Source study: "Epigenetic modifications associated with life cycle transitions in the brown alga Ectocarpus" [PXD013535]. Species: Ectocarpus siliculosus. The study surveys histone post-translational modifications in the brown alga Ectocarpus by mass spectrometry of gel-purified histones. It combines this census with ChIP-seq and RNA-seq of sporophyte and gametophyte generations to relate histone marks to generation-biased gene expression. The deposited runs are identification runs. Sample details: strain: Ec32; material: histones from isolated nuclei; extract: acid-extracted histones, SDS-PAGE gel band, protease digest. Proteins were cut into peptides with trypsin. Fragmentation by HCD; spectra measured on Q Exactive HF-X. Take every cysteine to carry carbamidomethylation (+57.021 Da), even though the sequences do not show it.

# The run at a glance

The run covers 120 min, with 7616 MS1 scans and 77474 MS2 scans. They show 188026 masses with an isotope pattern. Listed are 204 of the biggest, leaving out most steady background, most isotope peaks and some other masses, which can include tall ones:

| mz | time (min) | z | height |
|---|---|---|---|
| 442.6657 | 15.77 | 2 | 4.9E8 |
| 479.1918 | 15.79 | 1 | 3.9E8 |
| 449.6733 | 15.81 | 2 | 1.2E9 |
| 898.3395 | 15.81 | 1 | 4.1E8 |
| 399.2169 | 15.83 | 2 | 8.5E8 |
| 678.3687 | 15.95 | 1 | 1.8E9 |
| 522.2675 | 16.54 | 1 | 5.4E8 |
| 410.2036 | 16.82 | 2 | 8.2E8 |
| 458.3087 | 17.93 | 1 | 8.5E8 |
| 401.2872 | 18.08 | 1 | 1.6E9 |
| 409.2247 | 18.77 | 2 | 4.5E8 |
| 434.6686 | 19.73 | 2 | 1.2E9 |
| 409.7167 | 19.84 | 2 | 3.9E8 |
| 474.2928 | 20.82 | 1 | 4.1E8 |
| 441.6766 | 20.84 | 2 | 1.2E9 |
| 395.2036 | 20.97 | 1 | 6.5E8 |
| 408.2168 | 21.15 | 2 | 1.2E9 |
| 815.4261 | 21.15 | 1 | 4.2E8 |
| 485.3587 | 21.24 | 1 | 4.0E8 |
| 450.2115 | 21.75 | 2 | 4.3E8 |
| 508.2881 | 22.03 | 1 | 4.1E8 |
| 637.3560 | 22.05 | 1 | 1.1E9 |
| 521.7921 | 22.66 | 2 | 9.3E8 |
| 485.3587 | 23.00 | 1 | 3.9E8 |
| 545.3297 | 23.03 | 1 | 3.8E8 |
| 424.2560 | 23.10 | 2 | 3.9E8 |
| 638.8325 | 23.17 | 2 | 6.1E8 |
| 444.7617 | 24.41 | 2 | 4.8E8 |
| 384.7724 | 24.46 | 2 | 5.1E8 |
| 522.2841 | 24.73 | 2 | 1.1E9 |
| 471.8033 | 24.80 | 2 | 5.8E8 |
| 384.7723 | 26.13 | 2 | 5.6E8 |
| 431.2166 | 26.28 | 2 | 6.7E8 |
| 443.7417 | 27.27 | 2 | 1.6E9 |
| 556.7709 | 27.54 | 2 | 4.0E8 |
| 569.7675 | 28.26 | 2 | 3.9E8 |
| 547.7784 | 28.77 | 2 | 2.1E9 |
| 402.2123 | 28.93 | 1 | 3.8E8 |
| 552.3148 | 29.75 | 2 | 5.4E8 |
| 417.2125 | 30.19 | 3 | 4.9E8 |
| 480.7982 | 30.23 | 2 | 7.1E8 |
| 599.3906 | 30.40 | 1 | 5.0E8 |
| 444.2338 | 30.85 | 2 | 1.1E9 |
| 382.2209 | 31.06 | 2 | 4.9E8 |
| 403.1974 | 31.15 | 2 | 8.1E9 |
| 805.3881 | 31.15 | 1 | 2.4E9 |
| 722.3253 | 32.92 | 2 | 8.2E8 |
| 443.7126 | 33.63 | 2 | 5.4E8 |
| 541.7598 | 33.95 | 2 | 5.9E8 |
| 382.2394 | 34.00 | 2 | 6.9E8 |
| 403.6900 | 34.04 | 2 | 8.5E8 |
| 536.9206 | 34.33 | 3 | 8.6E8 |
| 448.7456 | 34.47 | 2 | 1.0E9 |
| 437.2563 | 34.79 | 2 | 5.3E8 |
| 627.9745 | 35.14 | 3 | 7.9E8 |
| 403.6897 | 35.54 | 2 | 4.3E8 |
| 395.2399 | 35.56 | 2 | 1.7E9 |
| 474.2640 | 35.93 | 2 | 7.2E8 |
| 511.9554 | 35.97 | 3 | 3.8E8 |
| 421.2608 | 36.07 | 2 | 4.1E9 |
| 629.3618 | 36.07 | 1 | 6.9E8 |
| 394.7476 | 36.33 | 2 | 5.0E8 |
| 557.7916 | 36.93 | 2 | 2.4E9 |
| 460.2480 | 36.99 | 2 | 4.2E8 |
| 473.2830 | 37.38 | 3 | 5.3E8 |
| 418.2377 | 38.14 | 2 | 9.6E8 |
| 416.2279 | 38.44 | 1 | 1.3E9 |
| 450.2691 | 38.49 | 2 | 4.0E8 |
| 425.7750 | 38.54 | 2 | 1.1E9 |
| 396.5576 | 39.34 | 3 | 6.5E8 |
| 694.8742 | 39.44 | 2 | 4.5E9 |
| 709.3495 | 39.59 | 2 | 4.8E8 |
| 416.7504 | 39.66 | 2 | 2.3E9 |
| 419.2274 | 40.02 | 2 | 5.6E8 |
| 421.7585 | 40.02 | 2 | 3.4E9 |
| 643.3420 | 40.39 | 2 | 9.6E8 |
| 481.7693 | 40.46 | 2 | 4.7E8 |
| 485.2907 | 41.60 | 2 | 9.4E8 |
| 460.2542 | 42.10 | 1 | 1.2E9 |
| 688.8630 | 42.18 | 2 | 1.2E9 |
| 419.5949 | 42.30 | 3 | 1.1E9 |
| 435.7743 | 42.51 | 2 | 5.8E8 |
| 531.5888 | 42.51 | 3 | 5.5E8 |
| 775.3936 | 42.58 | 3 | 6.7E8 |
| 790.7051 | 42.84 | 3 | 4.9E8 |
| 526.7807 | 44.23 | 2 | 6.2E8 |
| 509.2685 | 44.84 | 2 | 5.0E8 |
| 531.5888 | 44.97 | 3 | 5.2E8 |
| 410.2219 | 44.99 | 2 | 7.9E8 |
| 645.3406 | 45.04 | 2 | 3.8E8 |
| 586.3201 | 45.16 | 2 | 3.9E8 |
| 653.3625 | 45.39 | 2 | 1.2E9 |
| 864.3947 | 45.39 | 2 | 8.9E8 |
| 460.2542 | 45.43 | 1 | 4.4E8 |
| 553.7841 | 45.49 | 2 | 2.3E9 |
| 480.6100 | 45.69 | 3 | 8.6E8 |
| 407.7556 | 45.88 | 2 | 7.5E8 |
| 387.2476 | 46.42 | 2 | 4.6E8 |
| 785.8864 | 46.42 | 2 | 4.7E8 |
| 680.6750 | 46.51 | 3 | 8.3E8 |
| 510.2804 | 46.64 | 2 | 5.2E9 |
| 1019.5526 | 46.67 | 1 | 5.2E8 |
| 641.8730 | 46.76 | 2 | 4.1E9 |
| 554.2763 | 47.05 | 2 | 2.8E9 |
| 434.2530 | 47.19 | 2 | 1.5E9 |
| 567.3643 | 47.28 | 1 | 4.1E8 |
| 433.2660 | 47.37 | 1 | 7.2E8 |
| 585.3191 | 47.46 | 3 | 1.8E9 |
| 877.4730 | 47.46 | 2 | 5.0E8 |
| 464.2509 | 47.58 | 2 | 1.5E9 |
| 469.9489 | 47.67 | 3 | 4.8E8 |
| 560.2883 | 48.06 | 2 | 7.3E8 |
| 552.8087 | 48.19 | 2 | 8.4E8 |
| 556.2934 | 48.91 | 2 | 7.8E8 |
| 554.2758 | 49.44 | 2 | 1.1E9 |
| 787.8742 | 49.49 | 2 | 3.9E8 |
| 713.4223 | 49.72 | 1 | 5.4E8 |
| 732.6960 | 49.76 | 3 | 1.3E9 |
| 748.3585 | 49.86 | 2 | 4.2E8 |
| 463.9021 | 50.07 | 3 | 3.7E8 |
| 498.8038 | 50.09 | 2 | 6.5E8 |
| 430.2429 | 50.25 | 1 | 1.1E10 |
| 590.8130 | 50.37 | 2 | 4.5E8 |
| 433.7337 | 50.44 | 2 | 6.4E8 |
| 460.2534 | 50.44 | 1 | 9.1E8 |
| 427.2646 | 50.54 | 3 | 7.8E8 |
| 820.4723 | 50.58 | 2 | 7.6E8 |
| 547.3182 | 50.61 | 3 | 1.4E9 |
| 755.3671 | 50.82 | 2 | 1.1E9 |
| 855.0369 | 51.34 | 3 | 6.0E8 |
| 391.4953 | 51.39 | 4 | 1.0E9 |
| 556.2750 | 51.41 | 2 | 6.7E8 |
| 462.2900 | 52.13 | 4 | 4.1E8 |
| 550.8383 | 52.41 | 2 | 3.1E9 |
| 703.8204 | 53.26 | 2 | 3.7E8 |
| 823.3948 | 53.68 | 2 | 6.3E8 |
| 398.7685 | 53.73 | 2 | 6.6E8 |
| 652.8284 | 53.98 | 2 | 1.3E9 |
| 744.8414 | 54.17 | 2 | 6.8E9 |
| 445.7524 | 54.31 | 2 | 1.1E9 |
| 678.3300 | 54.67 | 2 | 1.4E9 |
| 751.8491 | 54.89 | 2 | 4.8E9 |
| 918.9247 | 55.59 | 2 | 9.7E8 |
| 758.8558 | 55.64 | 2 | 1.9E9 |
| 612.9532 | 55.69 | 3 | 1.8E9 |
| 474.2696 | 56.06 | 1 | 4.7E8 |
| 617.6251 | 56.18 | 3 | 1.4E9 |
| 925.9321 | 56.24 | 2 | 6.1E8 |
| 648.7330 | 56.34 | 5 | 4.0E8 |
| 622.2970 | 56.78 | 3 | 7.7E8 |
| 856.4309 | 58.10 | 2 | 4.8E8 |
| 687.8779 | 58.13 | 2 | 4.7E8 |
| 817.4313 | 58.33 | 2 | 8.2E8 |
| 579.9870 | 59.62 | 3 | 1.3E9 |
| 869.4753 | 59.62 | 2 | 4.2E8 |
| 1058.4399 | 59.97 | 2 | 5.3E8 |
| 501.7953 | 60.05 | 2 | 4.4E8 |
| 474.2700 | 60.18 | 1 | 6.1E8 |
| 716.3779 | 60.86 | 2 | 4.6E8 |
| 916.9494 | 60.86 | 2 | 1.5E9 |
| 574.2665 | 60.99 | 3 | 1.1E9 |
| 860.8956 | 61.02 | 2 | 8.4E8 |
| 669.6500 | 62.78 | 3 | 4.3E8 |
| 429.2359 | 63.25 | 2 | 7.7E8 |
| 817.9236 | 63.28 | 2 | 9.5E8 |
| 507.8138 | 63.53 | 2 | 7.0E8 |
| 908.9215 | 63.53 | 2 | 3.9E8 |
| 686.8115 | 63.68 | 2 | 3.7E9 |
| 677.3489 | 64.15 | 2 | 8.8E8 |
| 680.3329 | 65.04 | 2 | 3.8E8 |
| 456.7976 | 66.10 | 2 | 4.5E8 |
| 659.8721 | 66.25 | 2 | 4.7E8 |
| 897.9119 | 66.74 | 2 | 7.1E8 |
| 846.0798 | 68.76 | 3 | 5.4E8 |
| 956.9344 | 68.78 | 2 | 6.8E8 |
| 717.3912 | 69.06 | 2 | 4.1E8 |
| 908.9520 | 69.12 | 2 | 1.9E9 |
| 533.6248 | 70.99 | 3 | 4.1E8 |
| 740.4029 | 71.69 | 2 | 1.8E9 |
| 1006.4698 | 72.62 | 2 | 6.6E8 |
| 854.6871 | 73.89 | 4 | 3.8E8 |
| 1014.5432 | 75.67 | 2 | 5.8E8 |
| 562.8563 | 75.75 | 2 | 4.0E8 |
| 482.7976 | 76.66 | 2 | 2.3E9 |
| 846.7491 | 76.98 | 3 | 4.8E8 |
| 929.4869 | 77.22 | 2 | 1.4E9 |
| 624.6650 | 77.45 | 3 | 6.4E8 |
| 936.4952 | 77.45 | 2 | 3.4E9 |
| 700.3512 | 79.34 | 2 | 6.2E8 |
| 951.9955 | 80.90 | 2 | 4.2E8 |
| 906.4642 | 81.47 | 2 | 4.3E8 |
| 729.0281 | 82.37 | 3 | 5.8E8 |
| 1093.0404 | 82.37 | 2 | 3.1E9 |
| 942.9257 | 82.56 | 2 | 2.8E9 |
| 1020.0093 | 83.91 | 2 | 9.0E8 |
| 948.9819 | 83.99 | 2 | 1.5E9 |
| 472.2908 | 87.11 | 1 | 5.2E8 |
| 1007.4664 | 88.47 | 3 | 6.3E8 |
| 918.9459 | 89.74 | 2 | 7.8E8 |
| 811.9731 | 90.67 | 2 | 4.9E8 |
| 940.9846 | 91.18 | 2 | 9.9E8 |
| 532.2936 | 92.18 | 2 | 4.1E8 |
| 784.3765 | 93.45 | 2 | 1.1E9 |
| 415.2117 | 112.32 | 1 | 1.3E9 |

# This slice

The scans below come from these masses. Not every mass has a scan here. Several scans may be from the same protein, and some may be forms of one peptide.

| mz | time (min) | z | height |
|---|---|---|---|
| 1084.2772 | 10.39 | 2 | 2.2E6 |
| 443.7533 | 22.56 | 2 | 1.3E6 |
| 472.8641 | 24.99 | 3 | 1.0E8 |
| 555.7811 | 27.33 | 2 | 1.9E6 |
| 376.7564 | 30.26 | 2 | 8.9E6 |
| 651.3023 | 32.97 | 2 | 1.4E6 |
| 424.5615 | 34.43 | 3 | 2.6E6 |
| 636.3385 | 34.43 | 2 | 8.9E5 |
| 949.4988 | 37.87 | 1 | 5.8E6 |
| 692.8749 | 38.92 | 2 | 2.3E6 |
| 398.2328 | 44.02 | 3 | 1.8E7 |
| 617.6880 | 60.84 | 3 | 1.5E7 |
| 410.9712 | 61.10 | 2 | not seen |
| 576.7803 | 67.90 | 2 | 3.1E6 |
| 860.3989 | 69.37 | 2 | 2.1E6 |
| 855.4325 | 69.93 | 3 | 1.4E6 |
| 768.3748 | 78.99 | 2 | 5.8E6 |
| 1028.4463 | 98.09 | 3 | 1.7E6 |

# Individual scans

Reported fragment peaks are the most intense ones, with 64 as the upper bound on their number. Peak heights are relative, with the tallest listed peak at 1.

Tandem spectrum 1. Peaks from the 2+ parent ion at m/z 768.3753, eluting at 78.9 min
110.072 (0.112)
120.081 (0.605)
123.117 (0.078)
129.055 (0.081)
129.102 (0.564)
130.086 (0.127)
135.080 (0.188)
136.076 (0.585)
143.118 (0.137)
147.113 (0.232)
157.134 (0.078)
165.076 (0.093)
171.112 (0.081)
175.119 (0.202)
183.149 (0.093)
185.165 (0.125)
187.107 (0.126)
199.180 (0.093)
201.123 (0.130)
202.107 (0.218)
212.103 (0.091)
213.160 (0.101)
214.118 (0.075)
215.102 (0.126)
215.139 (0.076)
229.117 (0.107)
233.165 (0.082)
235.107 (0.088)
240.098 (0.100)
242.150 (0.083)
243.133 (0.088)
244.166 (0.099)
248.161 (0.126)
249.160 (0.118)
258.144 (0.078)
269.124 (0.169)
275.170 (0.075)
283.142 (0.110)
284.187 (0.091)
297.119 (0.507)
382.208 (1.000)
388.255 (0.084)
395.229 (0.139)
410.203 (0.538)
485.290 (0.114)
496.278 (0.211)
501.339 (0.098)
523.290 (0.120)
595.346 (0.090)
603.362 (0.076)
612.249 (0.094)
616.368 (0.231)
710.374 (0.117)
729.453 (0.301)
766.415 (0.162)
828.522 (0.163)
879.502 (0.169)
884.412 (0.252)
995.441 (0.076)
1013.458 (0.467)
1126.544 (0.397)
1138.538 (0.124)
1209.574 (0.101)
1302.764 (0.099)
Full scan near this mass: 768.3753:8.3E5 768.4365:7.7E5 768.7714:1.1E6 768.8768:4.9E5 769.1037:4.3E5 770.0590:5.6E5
Annotated peaks: none made
First choice: unknown

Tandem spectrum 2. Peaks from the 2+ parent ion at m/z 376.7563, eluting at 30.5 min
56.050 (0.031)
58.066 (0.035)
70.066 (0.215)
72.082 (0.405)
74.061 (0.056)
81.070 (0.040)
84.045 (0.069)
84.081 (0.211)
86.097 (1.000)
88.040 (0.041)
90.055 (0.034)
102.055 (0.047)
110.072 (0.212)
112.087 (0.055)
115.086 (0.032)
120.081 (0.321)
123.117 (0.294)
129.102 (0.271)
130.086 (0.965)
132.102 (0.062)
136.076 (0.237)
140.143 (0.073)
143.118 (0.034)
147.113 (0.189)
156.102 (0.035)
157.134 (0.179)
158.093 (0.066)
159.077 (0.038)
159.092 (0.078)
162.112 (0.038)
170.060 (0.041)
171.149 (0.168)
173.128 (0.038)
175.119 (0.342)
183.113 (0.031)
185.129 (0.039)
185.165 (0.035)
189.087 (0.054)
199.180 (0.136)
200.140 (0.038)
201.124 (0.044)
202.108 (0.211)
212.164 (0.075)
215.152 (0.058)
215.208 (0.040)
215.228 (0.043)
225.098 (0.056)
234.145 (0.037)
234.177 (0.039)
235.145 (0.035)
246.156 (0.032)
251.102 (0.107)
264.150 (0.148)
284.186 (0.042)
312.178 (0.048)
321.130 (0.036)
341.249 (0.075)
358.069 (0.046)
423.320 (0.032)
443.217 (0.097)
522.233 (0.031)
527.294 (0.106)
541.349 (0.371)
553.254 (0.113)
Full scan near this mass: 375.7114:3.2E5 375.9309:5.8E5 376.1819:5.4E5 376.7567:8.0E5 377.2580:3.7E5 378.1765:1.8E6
Annotated peaks: none made
First choice: none found

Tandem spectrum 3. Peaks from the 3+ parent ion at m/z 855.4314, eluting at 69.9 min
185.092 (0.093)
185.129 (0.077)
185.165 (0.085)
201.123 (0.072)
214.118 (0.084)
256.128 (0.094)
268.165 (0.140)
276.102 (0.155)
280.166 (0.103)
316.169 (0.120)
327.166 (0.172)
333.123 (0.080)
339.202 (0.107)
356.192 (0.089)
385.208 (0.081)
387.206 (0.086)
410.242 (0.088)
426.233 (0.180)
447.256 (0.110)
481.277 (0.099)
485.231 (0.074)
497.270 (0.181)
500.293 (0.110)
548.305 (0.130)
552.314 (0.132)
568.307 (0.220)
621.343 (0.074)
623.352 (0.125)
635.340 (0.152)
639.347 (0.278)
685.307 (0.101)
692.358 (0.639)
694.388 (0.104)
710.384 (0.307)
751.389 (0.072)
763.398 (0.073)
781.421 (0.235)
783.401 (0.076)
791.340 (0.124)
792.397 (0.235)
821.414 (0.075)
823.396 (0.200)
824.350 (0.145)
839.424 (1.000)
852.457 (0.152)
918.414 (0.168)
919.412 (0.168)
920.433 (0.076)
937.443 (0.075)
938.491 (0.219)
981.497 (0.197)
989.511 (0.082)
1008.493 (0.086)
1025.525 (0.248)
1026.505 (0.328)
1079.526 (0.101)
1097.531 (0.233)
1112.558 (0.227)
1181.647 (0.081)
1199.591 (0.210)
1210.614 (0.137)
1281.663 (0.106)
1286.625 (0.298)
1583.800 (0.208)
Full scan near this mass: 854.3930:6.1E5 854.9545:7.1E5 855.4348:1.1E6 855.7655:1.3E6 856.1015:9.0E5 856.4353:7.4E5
Annotated peaks: 185.092 [internal SP] | 201.123 [internal SL] | 214.118 [internal AAA] | 256.128 [b3] | 268.165 [internal PAV] | 327.166 [b4] | 339.202 [internal PAVA] | 385.208 [internal PSLS] | 410.242 [internal PAVAA] | 426.233 [b5] | 447.256 [y5] | 481.277 [internal PAVAAA] | 497.270 [b6] | 548.305 [y6] | 568.307 [b7] | 621.343 [b8-18] | 635.340 [y7] | 639.347 [b8] | 692.358 [y8] | 710.384 [b9] | 781.421 [b10] | 783.401 [y17-18^2] | 792.397 [y17^2] | 821.414 [y9-18] | 839.424 [y9] | 852.457 [b11] | 938.491 [y10] | 981.497 [b12] | 1008.493 [y11-17] | 1025.525 [y11] | 1112.558 [y12] | 1199.591 [y13] | 1286.625 [y14] | 1583.800 [y17]
First choice: ASPAVAAAAAAEPSLSSSSVFGSTGGSVK
Match probability: 0.99
Other possibilities: nothing close

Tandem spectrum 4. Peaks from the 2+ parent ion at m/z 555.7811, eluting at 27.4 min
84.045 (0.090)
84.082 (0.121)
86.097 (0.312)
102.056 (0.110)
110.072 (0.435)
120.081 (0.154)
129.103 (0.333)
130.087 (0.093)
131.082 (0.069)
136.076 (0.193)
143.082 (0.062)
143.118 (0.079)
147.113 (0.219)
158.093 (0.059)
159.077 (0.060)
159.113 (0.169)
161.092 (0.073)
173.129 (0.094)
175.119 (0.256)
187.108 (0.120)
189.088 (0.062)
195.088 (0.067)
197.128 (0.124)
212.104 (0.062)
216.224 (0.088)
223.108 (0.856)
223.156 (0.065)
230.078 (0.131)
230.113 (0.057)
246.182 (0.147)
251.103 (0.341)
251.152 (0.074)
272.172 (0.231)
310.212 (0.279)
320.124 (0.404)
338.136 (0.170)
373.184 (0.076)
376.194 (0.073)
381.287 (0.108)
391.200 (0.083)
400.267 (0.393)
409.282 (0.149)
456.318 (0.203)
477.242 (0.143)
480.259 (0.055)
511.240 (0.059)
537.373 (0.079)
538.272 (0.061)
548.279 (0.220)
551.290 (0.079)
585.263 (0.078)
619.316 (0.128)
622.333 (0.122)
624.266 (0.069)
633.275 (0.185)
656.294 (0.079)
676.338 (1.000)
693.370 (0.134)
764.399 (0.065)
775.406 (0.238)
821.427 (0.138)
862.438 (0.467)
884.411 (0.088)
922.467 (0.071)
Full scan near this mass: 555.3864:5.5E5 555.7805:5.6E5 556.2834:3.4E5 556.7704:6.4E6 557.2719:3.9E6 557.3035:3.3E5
Annotated peaks: 136.076 [immonium Y] | 158.093 [y1-17] | 161.092 [a2] | 175.119 [y1] | 189.088 [b2] | 212.104 [internal TGA-18] | 230.113 [internal TGA] | 480.259 [y4] | 551.290 [y5] | 622.333 [y6] | 676.338 [y7-17] | 693.370 [y7] | 764.399 [y8] | 821.427 [y9] | 922.467 [y10]
First choice: TSTGAAAAAYAR
Match probability: 0.99
Other possibilities: nothing close
Likely co-fragmented peptide: SYSVGAATGGSR, 2+, precursor 556.77. Ions: 251.103 [b2] | 338.136 [b3] | 376.194 [y4] | 477.242 [y5] | 548.279 [y6] | 619.316 [y7] | 775.406 [y9] | 862.438 [y10]

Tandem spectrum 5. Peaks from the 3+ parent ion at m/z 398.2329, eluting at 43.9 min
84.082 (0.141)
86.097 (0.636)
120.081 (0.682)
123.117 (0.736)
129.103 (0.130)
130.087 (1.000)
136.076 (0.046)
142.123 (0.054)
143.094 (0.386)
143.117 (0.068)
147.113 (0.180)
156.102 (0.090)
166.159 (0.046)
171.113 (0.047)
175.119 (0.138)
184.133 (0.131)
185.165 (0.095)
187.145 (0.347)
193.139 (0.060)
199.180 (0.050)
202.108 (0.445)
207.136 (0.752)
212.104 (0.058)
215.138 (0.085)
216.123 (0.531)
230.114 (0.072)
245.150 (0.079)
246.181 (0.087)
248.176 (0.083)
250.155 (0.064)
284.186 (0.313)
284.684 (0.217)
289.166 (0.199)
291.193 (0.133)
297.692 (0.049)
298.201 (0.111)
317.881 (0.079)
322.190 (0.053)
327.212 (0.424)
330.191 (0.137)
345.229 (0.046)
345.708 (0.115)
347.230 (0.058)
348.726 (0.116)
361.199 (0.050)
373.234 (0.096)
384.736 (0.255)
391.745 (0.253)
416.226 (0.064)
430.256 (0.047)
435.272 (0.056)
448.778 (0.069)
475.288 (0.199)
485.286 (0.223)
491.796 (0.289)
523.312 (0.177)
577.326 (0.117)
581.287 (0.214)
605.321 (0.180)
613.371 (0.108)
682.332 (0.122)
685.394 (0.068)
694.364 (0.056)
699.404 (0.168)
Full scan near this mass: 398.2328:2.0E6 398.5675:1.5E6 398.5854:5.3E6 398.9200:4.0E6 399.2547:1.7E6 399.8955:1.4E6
Annotated peaks: 84.082 [immonium K-17] | 86.097 [immonium L/I] | 120.081 [immonium F] | 129.103 [y1-18] | 130.087 [y1-17] | 147.113 [y1] | 212.104 [internal GAT-18] | 230.114 [internal GAT] | 246.181 [y2] | 347.230 [y3] | 361.199 [b3] | 475.288 [y5] | 523.312 [y10^2] | 577.326 [a5] | 605.321 [b5]
First choice: FGRPFLGATVK
Match probability: 0.90
Other possibilities: nothing close

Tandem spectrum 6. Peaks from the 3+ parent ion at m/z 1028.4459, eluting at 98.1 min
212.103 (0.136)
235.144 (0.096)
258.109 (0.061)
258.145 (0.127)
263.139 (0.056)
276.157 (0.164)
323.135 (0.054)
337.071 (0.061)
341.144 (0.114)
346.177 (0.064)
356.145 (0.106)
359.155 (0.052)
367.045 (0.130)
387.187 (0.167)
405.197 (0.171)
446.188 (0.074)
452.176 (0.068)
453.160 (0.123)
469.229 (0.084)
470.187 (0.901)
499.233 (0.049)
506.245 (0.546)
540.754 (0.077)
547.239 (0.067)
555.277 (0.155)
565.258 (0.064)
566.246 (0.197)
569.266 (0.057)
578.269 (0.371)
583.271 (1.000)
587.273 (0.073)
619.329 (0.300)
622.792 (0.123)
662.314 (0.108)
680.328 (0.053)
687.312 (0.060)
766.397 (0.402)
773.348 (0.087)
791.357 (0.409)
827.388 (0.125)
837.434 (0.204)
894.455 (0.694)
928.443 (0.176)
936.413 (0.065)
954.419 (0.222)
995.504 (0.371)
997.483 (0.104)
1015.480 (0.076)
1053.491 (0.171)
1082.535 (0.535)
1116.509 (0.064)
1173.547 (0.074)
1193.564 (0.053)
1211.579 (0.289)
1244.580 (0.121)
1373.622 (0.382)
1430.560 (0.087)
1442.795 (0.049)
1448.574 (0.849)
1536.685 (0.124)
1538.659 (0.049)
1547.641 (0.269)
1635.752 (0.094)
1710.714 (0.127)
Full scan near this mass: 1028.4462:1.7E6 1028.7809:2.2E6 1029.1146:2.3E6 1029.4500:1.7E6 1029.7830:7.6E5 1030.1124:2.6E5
Annotated peaks: none made
First choice: no confident match

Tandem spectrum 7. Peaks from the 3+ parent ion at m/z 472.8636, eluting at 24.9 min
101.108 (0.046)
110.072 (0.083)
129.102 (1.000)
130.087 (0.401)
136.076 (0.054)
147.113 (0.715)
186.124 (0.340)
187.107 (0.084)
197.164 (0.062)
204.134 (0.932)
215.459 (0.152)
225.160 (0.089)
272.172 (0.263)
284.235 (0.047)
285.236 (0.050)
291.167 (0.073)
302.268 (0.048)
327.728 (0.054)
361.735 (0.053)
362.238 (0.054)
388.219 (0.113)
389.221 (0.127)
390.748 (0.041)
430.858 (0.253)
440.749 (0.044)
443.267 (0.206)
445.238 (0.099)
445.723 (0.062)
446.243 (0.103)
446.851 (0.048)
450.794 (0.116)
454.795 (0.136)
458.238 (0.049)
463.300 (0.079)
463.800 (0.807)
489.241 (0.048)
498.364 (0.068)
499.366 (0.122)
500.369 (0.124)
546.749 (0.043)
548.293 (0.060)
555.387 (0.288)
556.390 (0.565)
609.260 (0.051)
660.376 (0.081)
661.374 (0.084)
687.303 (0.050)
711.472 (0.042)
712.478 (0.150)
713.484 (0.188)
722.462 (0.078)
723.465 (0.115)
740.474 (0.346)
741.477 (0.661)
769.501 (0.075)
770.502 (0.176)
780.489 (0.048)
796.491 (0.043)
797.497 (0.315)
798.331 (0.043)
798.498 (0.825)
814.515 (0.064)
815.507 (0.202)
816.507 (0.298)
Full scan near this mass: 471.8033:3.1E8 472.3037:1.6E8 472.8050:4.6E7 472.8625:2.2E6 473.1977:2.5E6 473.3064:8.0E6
Annotated peaks: none made
First choice: no peptide assigned

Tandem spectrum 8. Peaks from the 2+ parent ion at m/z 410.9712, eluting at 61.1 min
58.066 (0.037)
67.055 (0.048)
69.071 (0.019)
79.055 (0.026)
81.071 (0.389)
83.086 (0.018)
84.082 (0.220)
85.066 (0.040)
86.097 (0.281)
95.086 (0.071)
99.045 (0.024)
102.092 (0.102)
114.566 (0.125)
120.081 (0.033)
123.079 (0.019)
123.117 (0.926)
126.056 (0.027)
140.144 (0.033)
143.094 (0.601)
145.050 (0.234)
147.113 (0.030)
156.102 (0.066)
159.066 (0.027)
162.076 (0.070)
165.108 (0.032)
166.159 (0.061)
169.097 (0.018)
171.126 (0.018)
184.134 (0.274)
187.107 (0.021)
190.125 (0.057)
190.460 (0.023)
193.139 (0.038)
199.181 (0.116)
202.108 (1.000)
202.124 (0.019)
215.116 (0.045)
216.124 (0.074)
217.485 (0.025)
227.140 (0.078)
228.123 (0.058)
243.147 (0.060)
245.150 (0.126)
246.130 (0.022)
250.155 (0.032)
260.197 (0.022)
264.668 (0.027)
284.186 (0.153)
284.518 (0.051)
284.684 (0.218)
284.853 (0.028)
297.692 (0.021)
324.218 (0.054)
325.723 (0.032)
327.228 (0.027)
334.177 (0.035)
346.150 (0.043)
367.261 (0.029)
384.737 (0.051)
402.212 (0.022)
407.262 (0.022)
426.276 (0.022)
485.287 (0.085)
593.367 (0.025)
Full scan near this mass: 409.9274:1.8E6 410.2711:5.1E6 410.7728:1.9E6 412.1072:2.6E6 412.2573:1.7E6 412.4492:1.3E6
Annotated peaks: none made
First choice: not identified

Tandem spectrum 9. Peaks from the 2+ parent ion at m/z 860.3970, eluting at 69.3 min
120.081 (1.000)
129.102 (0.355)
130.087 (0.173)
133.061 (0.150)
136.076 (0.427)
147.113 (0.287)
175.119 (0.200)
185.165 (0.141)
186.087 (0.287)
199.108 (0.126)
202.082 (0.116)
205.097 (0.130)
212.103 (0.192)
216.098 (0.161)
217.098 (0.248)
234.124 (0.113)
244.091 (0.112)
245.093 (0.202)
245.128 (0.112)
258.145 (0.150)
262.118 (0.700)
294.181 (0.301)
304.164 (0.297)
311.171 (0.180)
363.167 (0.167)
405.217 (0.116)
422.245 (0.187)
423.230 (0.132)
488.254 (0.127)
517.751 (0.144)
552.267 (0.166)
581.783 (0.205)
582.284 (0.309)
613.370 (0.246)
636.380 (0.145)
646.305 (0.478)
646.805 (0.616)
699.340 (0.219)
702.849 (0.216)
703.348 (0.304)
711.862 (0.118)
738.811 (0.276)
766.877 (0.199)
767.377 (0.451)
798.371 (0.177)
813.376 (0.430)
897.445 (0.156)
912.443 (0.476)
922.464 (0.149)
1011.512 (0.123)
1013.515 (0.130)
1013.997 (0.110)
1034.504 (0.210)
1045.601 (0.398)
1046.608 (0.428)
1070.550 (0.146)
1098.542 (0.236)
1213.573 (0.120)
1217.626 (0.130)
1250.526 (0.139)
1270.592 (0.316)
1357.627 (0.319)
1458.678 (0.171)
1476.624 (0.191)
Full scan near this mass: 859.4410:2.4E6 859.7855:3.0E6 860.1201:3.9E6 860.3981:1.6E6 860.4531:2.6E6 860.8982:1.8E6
Annotated peaks: 120.081 [immonium F] | 129.102 [y1-18] | 130.087 [y1-17] | 147.113 [y1] | 234.124 [a2] | 245.093 [b2-17] | 262.118 [b2] | 294.181 [y2] | 363.167 [b3] | 405.217 [y3-18] | 423.230 [y3] | 552.267 [y4] | 699.340 [y5] | 813.376 [y6] | 912.443 [y7] | 1011.512 [y8] | 1098.542 [y9] | 1213.573 [y10] | 1270.592 [y11] | 1357.627 [y12] | 1458.678 [y13]
First choice: FNTSGDSVVNFEEFK
Match probability: 0.99
Other possibilities: nothing close

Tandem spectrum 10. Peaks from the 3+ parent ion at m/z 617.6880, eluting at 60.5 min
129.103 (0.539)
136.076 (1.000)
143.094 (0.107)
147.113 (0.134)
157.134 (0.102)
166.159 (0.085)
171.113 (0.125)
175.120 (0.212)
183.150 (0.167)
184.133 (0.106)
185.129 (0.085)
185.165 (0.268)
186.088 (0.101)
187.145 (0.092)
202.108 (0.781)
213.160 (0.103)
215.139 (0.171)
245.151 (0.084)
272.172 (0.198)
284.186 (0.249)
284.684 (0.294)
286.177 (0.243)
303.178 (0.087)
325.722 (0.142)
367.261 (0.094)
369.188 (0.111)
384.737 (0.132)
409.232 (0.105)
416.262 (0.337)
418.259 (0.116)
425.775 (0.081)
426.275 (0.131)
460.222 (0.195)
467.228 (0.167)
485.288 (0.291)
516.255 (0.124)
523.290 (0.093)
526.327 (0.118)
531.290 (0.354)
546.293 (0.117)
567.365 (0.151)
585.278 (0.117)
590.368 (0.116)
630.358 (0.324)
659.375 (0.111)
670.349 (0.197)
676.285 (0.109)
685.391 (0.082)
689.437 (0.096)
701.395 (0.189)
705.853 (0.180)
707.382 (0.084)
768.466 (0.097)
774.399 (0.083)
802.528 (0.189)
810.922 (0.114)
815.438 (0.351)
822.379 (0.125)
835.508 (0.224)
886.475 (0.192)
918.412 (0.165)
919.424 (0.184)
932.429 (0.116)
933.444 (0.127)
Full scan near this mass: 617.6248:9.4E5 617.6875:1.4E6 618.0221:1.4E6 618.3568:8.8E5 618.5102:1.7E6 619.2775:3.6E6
Annotated peaks: none made
First choice: unknown

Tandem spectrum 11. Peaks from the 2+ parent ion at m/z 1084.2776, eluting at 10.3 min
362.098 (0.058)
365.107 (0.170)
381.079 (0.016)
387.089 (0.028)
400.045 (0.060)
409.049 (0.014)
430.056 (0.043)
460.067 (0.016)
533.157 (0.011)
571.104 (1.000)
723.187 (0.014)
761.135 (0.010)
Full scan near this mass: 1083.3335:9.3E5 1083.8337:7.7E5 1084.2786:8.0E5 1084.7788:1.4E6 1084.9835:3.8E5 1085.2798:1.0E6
Annotated peaks: none made
First choice: not identified

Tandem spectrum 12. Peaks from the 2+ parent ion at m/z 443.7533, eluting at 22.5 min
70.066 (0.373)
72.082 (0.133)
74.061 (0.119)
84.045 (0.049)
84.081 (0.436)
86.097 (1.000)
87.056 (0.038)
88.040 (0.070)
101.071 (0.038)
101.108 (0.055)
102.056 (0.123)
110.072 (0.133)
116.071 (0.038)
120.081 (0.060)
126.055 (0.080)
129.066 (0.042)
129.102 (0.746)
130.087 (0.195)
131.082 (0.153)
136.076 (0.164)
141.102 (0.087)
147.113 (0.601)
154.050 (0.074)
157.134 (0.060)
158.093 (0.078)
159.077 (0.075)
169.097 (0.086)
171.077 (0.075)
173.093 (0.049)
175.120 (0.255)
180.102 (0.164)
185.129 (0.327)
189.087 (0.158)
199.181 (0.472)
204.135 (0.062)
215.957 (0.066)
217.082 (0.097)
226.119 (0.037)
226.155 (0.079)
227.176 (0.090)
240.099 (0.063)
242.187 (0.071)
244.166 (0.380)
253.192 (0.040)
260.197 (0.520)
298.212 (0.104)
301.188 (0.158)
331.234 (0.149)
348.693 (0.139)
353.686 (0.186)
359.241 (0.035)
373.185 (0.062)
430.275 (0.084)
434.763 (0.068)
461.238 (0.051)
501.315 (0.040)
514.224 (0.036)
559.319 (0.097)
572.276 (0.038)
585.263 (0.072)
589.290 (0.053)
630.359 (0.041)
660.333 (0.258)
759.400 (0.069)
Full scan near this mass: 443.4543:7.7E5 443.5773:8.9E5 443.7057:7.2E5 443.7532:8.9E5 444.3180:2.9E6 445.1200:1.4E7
Annotated peaks: 84.045 [immonium E-18] | 84.081 [immonium K-17] | 86.097 [immonium L/I] | 87.056 [immonium N] | 101.071 [immonium Q] | 101.108 [immonium K] | 102.056 [immonium E] | 129.102 [y1-18] | 130.087 [y1-17] | 147.113 [y1] | 199.181 [a2] | 227.176 [b2] | 298.212 [b3] | 461.238 [y4] | 572.276 [y5-17] | 589.290 [y5] | 660.333 [y6]
First choice: LIAQENAK
Match probability: 0.98
Other possibilities: nothing close

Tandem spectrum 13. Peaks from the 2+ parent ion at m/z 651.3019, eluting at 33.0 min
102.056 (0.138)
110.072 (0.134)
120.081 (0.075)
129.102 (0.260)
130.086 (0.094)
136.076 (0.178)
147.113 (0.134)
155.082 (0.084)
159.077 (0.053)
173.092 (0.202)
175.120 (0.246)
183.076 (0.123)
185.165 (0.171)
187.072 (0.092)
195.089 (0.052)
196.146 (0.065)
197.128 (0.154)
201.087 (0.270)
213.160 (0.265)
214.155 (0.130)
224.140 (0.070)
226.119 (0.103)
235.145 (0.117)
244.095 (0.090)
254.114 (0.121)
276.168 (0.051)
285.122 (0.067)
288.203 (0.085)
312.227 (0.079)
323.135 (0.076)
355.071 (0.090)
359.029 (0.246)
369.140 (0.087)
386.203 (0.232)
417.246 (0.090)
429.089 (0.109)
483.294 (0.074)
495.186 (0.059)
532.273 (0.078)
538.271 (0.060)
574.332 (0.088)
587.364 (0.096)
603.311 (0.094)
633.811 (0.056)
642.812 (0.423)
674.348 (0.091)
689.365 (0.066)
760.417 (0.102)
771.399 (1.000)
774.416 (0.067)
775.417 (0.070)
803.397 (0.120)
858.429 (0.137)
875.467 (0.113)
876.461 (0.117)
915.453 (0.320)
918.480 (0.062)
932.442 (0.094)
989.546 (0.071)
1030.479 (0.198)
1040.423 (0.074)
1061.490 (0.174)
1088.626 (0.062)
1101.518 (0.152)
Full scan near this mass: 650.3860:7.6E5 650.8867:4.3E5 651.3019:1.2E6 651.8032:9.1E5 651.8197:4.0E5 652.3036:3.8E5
Annotated peaks: 102.056 [a1] | 159.077 [internal AD-28] | 173.092 [a2] | 175.120 [y1] | 183.076 [b2-18] | 187.072 [internal AD] | 201.087 [b2] | 244.095 [internal ADG] | 254.114 [b3-18] | 288.203 [y2] | 369.140 [b4-18] | 386.203 [y7^2] | 417.246 [y3] | 532.273 [y4] | 603.311 [y5] | 674.348 [y6] | 771.399 [y7] | 858.429 [y8] | 915.453 [y9] | 1030.479 [y10] | 1101.518 [y11]
First choice: EAADGSPAADEIR
Match probability: 0.99
Other possibilities: nothing close
Likely co-fragmented peptide: QLEENDANLTR, 2+, precursor 651.82. Ions: 276.168 [y2] | 574.332 [y5] | 803.397 [y7] | 932.442 [y8] | 1061.490 [y9]

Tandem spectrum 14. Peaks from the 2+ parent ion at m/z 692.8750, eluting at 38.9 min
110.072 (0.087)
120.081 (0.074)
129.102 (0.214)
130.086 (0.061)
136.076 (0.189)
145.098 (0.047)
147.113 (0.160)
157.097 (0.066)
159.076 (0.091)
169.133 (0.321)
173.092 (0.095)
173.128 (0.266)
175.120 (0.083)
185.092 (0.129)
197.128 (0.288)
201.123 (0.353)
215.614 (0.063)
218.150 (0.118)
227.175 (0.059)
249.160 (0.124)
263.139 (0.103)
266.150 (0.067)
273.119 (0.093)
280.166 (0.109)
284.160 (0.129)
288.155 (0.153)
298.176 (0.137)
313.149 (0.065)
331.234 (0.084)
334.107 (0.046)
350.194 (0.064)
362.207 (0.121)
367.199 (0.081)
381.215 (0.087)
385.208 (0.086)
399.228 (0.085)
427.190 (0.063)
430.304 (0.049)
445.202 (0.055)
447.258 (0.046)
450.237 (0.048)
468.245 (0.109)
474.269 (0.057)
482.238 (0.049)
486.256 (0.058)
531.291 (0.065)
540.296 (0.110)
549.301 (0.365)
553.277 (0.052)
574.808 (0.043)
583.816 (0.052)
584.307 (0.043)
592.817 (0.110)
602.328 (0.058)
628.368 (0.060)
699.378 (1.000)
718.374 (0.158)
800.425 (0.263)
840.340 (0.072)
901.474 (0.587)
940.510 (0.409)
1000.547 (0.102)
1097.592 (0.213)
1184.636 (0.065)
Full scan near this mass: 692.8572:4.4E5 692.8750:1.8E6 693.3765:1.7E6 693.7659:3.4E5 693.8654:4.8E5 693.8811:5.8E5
Annotated peaks: 129.102 [y1-18] | 130.086 [y1-17] | 147.113 [y1] | 157.097 [internal SP-28] | 169.133 [internal PV-28] | 173.128 [a2] | 185.092 [internal SP] | 197.128 [internal PV] | 201.123 [b2] | 218.150 [y2] | 266.150 [internal SPV-18] | 280.166 [internal LSP-18] | 284.160 [internal SPV] | 288.155 [b3] | 298.176 [internal LSP] | 350.194 [y9^2] | 367.199 [b4-18] | 385.208 [b4] | 474.269 [y6] | 540.296 [y13-18^2] | 549.301 [y13^2] | 583.816 [y14-18^2] | 584.307 [y14-17^2] | 592.817 [y14^2] | 602.328 [y8] | 699.378 [y9] | 800.425 [y10] | 901.474 [y11] | 1000.547 [y12] | 1097.592 [y13] | 1184.636 [y14]
First choice: SLSPVTTPGAGGAAAK
Match probability: 0.99
Other possibilities: nothing close

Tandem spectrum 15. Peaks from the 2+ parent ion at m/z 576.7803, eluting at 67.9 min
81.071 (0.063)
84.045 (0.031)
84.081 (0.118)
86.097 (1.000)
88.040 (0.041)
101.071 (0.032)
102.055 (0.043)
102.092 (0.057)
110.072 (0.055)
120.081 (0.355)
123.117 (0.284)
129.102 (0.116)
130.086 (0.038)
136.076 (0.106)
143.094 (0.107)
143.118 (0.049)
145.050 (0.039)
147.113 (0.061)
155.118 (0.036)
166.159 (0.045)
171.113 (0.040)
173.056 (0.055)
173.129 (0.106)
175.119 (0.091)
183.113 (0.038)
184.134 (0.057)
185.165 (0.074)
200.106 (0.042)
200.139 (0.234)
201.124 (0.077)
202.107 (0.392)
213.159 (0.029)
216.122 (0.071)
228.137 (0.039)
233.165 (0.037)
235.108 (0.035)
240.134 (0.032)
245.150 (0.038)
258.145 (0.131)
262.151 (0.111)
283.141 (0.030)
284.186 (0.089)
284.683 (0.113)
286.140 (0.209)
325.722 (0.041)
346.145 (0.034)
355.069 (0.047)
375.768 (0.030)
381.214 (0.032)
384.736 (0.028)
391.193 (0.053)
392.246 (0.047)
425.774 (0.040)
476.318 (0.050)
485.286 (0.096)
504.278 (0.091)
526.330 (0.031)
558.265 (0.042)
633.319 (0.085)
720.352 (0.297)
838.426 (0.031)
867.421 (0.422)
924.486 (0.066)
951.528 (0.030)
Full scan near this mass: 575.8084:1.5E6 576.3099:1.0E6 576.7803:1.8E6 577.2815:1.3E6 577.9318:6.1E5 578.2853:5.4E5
Annotated peaks: 84.045 [immonium E-18] | 86.097 [immonium L/I] | 88.040 [a1] | 102.055 [immonium E] | 120.081 [immonium F] | 143.118 [internal GI-28] | 171.113 [internal GI] | 173.056 [b2] | 175.119 [y1] | 235.108 [internal FS] | 258.145 [a3] | 262.151 [y2] | 286.140 [b3] | 391.193 [y3] | 504.278 [y4] | 633.319 [y5] | 720.352 [y6] | 867.421 [y7]
First choice: DGIFSEIESR
Match probability: 0.99
Other possibilities: nothing close

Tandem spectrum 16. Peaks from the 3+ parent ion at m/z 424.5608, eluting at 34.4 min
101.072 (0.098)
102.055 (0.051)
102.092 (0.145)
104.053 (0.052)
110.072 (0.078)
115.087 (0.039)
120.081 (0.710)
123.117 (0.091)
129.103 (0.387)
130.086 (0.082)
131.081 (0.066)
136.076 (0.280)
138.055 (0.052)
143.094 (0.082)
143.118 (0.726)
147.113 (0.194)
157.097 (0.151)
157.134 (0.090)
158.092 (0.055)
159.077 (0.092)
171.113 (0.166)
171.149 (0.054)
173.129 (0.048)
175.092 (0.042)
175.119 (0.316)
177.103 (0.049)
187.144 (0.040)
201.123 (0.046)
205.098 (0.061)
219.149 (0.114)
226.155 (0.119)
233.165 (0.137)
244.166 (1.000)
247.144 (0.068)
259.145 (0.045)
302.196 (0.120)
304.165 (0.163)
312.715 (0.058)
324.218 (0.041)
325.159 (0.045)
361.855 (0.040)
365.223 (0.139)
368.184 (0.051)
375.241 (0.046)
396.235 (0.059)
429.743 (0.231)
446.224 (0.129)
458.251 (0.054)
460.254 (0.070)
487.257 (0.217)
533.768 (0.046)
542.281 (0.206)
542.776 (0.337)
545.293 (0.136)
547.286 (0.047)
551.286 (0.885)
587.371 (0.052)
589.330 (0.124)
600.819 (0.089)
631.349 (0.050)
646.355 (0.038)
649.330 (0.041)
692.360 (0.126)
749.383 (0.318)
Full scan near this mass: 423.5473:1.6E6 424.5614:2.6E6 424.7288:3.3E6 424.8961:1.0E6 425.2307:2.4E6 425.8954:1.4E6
Annotated peaks: 101.072 [immonium Q] | 102.055 [immonium E] | 143.118 [a2] | 158.092 [y1-17] | 171.113 [b2] | 175.119 [y1] | 304.165 [y2] | 365.223 [y6^2] | 429.743 [y7^2] | 460.254 [y4] | 487.257 [y8^2] | 542.281 [y9-18^2] | 542.776 [y9-17^2] | 551.286 [y9^2] | 600.819 [y10^2]
First choice: AVQDEIRGVER
Match probability: 0.99
Other possibilities: nothing close

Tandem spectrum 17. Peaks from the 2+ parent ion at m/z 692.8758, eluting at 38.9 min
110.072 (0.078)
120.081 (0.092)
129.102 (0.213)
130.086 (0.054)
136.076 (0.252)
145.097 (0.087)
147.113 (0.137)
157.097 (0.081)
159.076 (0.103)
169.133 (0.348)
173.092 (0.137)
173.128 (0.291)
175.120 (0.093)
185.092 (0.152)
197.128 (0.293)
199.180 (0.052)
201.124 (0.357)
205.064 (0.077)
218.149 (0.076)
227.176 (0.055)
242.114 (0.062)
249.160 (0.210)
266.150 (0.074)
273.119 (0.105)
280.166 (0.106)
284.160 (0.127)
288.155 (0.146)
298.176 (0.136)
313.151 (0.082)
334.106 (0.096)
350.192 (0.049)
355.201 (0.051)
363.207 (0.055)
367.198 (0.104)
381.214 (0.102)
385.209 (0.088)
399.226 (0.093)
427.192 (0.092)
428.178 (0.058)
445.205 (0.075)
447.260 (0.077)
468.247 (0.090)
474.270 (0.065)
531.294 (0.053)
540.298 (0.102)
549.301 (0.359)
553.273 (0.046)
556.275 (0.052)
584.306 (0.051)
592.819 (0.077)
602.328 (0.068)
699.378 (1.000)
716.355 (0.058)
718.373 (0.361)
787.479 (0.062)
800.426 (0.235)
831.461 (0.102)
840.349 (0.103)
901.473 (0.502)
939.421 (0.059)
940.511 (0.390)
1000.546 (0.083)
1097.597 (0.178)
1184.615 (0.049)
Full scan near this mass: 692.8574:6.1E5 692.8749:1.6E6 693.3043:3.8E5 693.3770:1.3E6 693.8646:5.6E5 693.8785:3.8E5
Same precursor as scan 14 and at about the same time. The peaks in common include that scan's y9, y9^2, y10, y11, y12, y13, y13^2 and y14^2.
Annotated peaks: 129.102 [y1-18] | 130.086 [y1-17] | 147.113 [y1] | 157.097 [internal SP-28] | 169.133 [internal PV-28] | 173.128 [a2] | 185.092 [internal SP] | 197.128 [internal PV] | 201.124 [b2] | 218.149 [y2] | 266.150 [internal SPV-18] | 280.166 [internal LSP-18] | 284.160 [internal SPV] | 288.155 [b3] | 298.176 [internal LSP] | 350.192 [y9^2] | 367.198 [b4-18] | 385.209 [b4] | 399.226 [internal PVTT] | 474.270 [y6] | 540.298 [y13-18^2] | 549.301 [y13^2] | 584.306 [y14-17^2] | 592.819 [y14^2] | 602.328 [y8] | 699.378 [y9] | 800.426 [y10] | 901.473 [y11] | 1000.546 [y12] | 1097.597 [y13]
First choice: SLSPVTTPGAGGAAAK
Match probability: 0.99
Other possibilities: nothing close

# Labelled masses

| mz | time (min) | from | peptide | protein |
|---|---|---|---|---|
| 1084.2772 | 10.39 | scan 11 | unknown | - |
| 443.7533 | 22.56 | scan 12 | LIAQENAK | Uncharacterized protein (D7FRC5) |
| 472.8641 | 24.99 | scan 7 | unknown | - |
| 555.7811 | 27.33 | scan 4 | TSTGAAAAAYAR | Uncharacterized protein (D7FRC5) |
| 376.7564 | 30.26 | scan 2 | unknown | - |
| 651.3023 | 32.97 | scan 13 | EAADGSPAADEIR | Uncharacterized protein (D7FM56) |
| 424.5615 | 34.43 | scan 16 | AVQDEIRGVER | Uncharacterized protein (D7FM56) |
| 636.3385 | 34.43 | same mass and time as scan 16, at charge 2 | AVQDEIRGVER | Uncharacterized protein (D7FM56) |
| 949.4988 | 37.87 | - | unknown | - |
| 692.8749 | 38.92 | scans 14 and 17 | SLSPVTTPGAGGAAAK | Uncharacterized protein (D7FRC5) |
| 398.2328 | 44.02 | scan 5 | FGRPFLGATVK | - |
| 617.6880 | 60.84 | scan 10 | unknown | - |
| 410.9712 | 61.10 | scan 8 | unknown | - |
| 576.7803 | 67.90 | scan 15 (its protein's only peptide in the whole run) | DGIFSEIESR | LNR domain-containing protein (D7G3F4) (rests on one peptide) |
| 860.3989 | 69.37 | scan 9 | FNTSGDSVVNFEEFK | Uncharacterized protein (D7FRC5) |
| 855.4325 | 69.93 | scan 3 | ASPAVAAAAAAEPSLSSSSVFGSTGGSVK | Uncharacterized protein (D7FRC5) |
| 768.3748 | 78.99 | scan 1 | unknown | - |
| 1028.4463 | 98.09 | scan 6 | unknown | - |

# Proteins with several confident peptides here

- Scans 3, 4, 9, 12, 14 and 17: 5 peptides of Uncharacterized protein (Esi_0212_0061, D7FRC5). These scans cover residues 564-575, 659-674, 689-717, 1075-1089 and 1094-1101 of its 1121 residues.
- Scans 13 and 16: 2 peptides of Uncharacterized protein (Esi_0164_0001, D7FM56). These scans cover residues 98-121 of its 197 residues.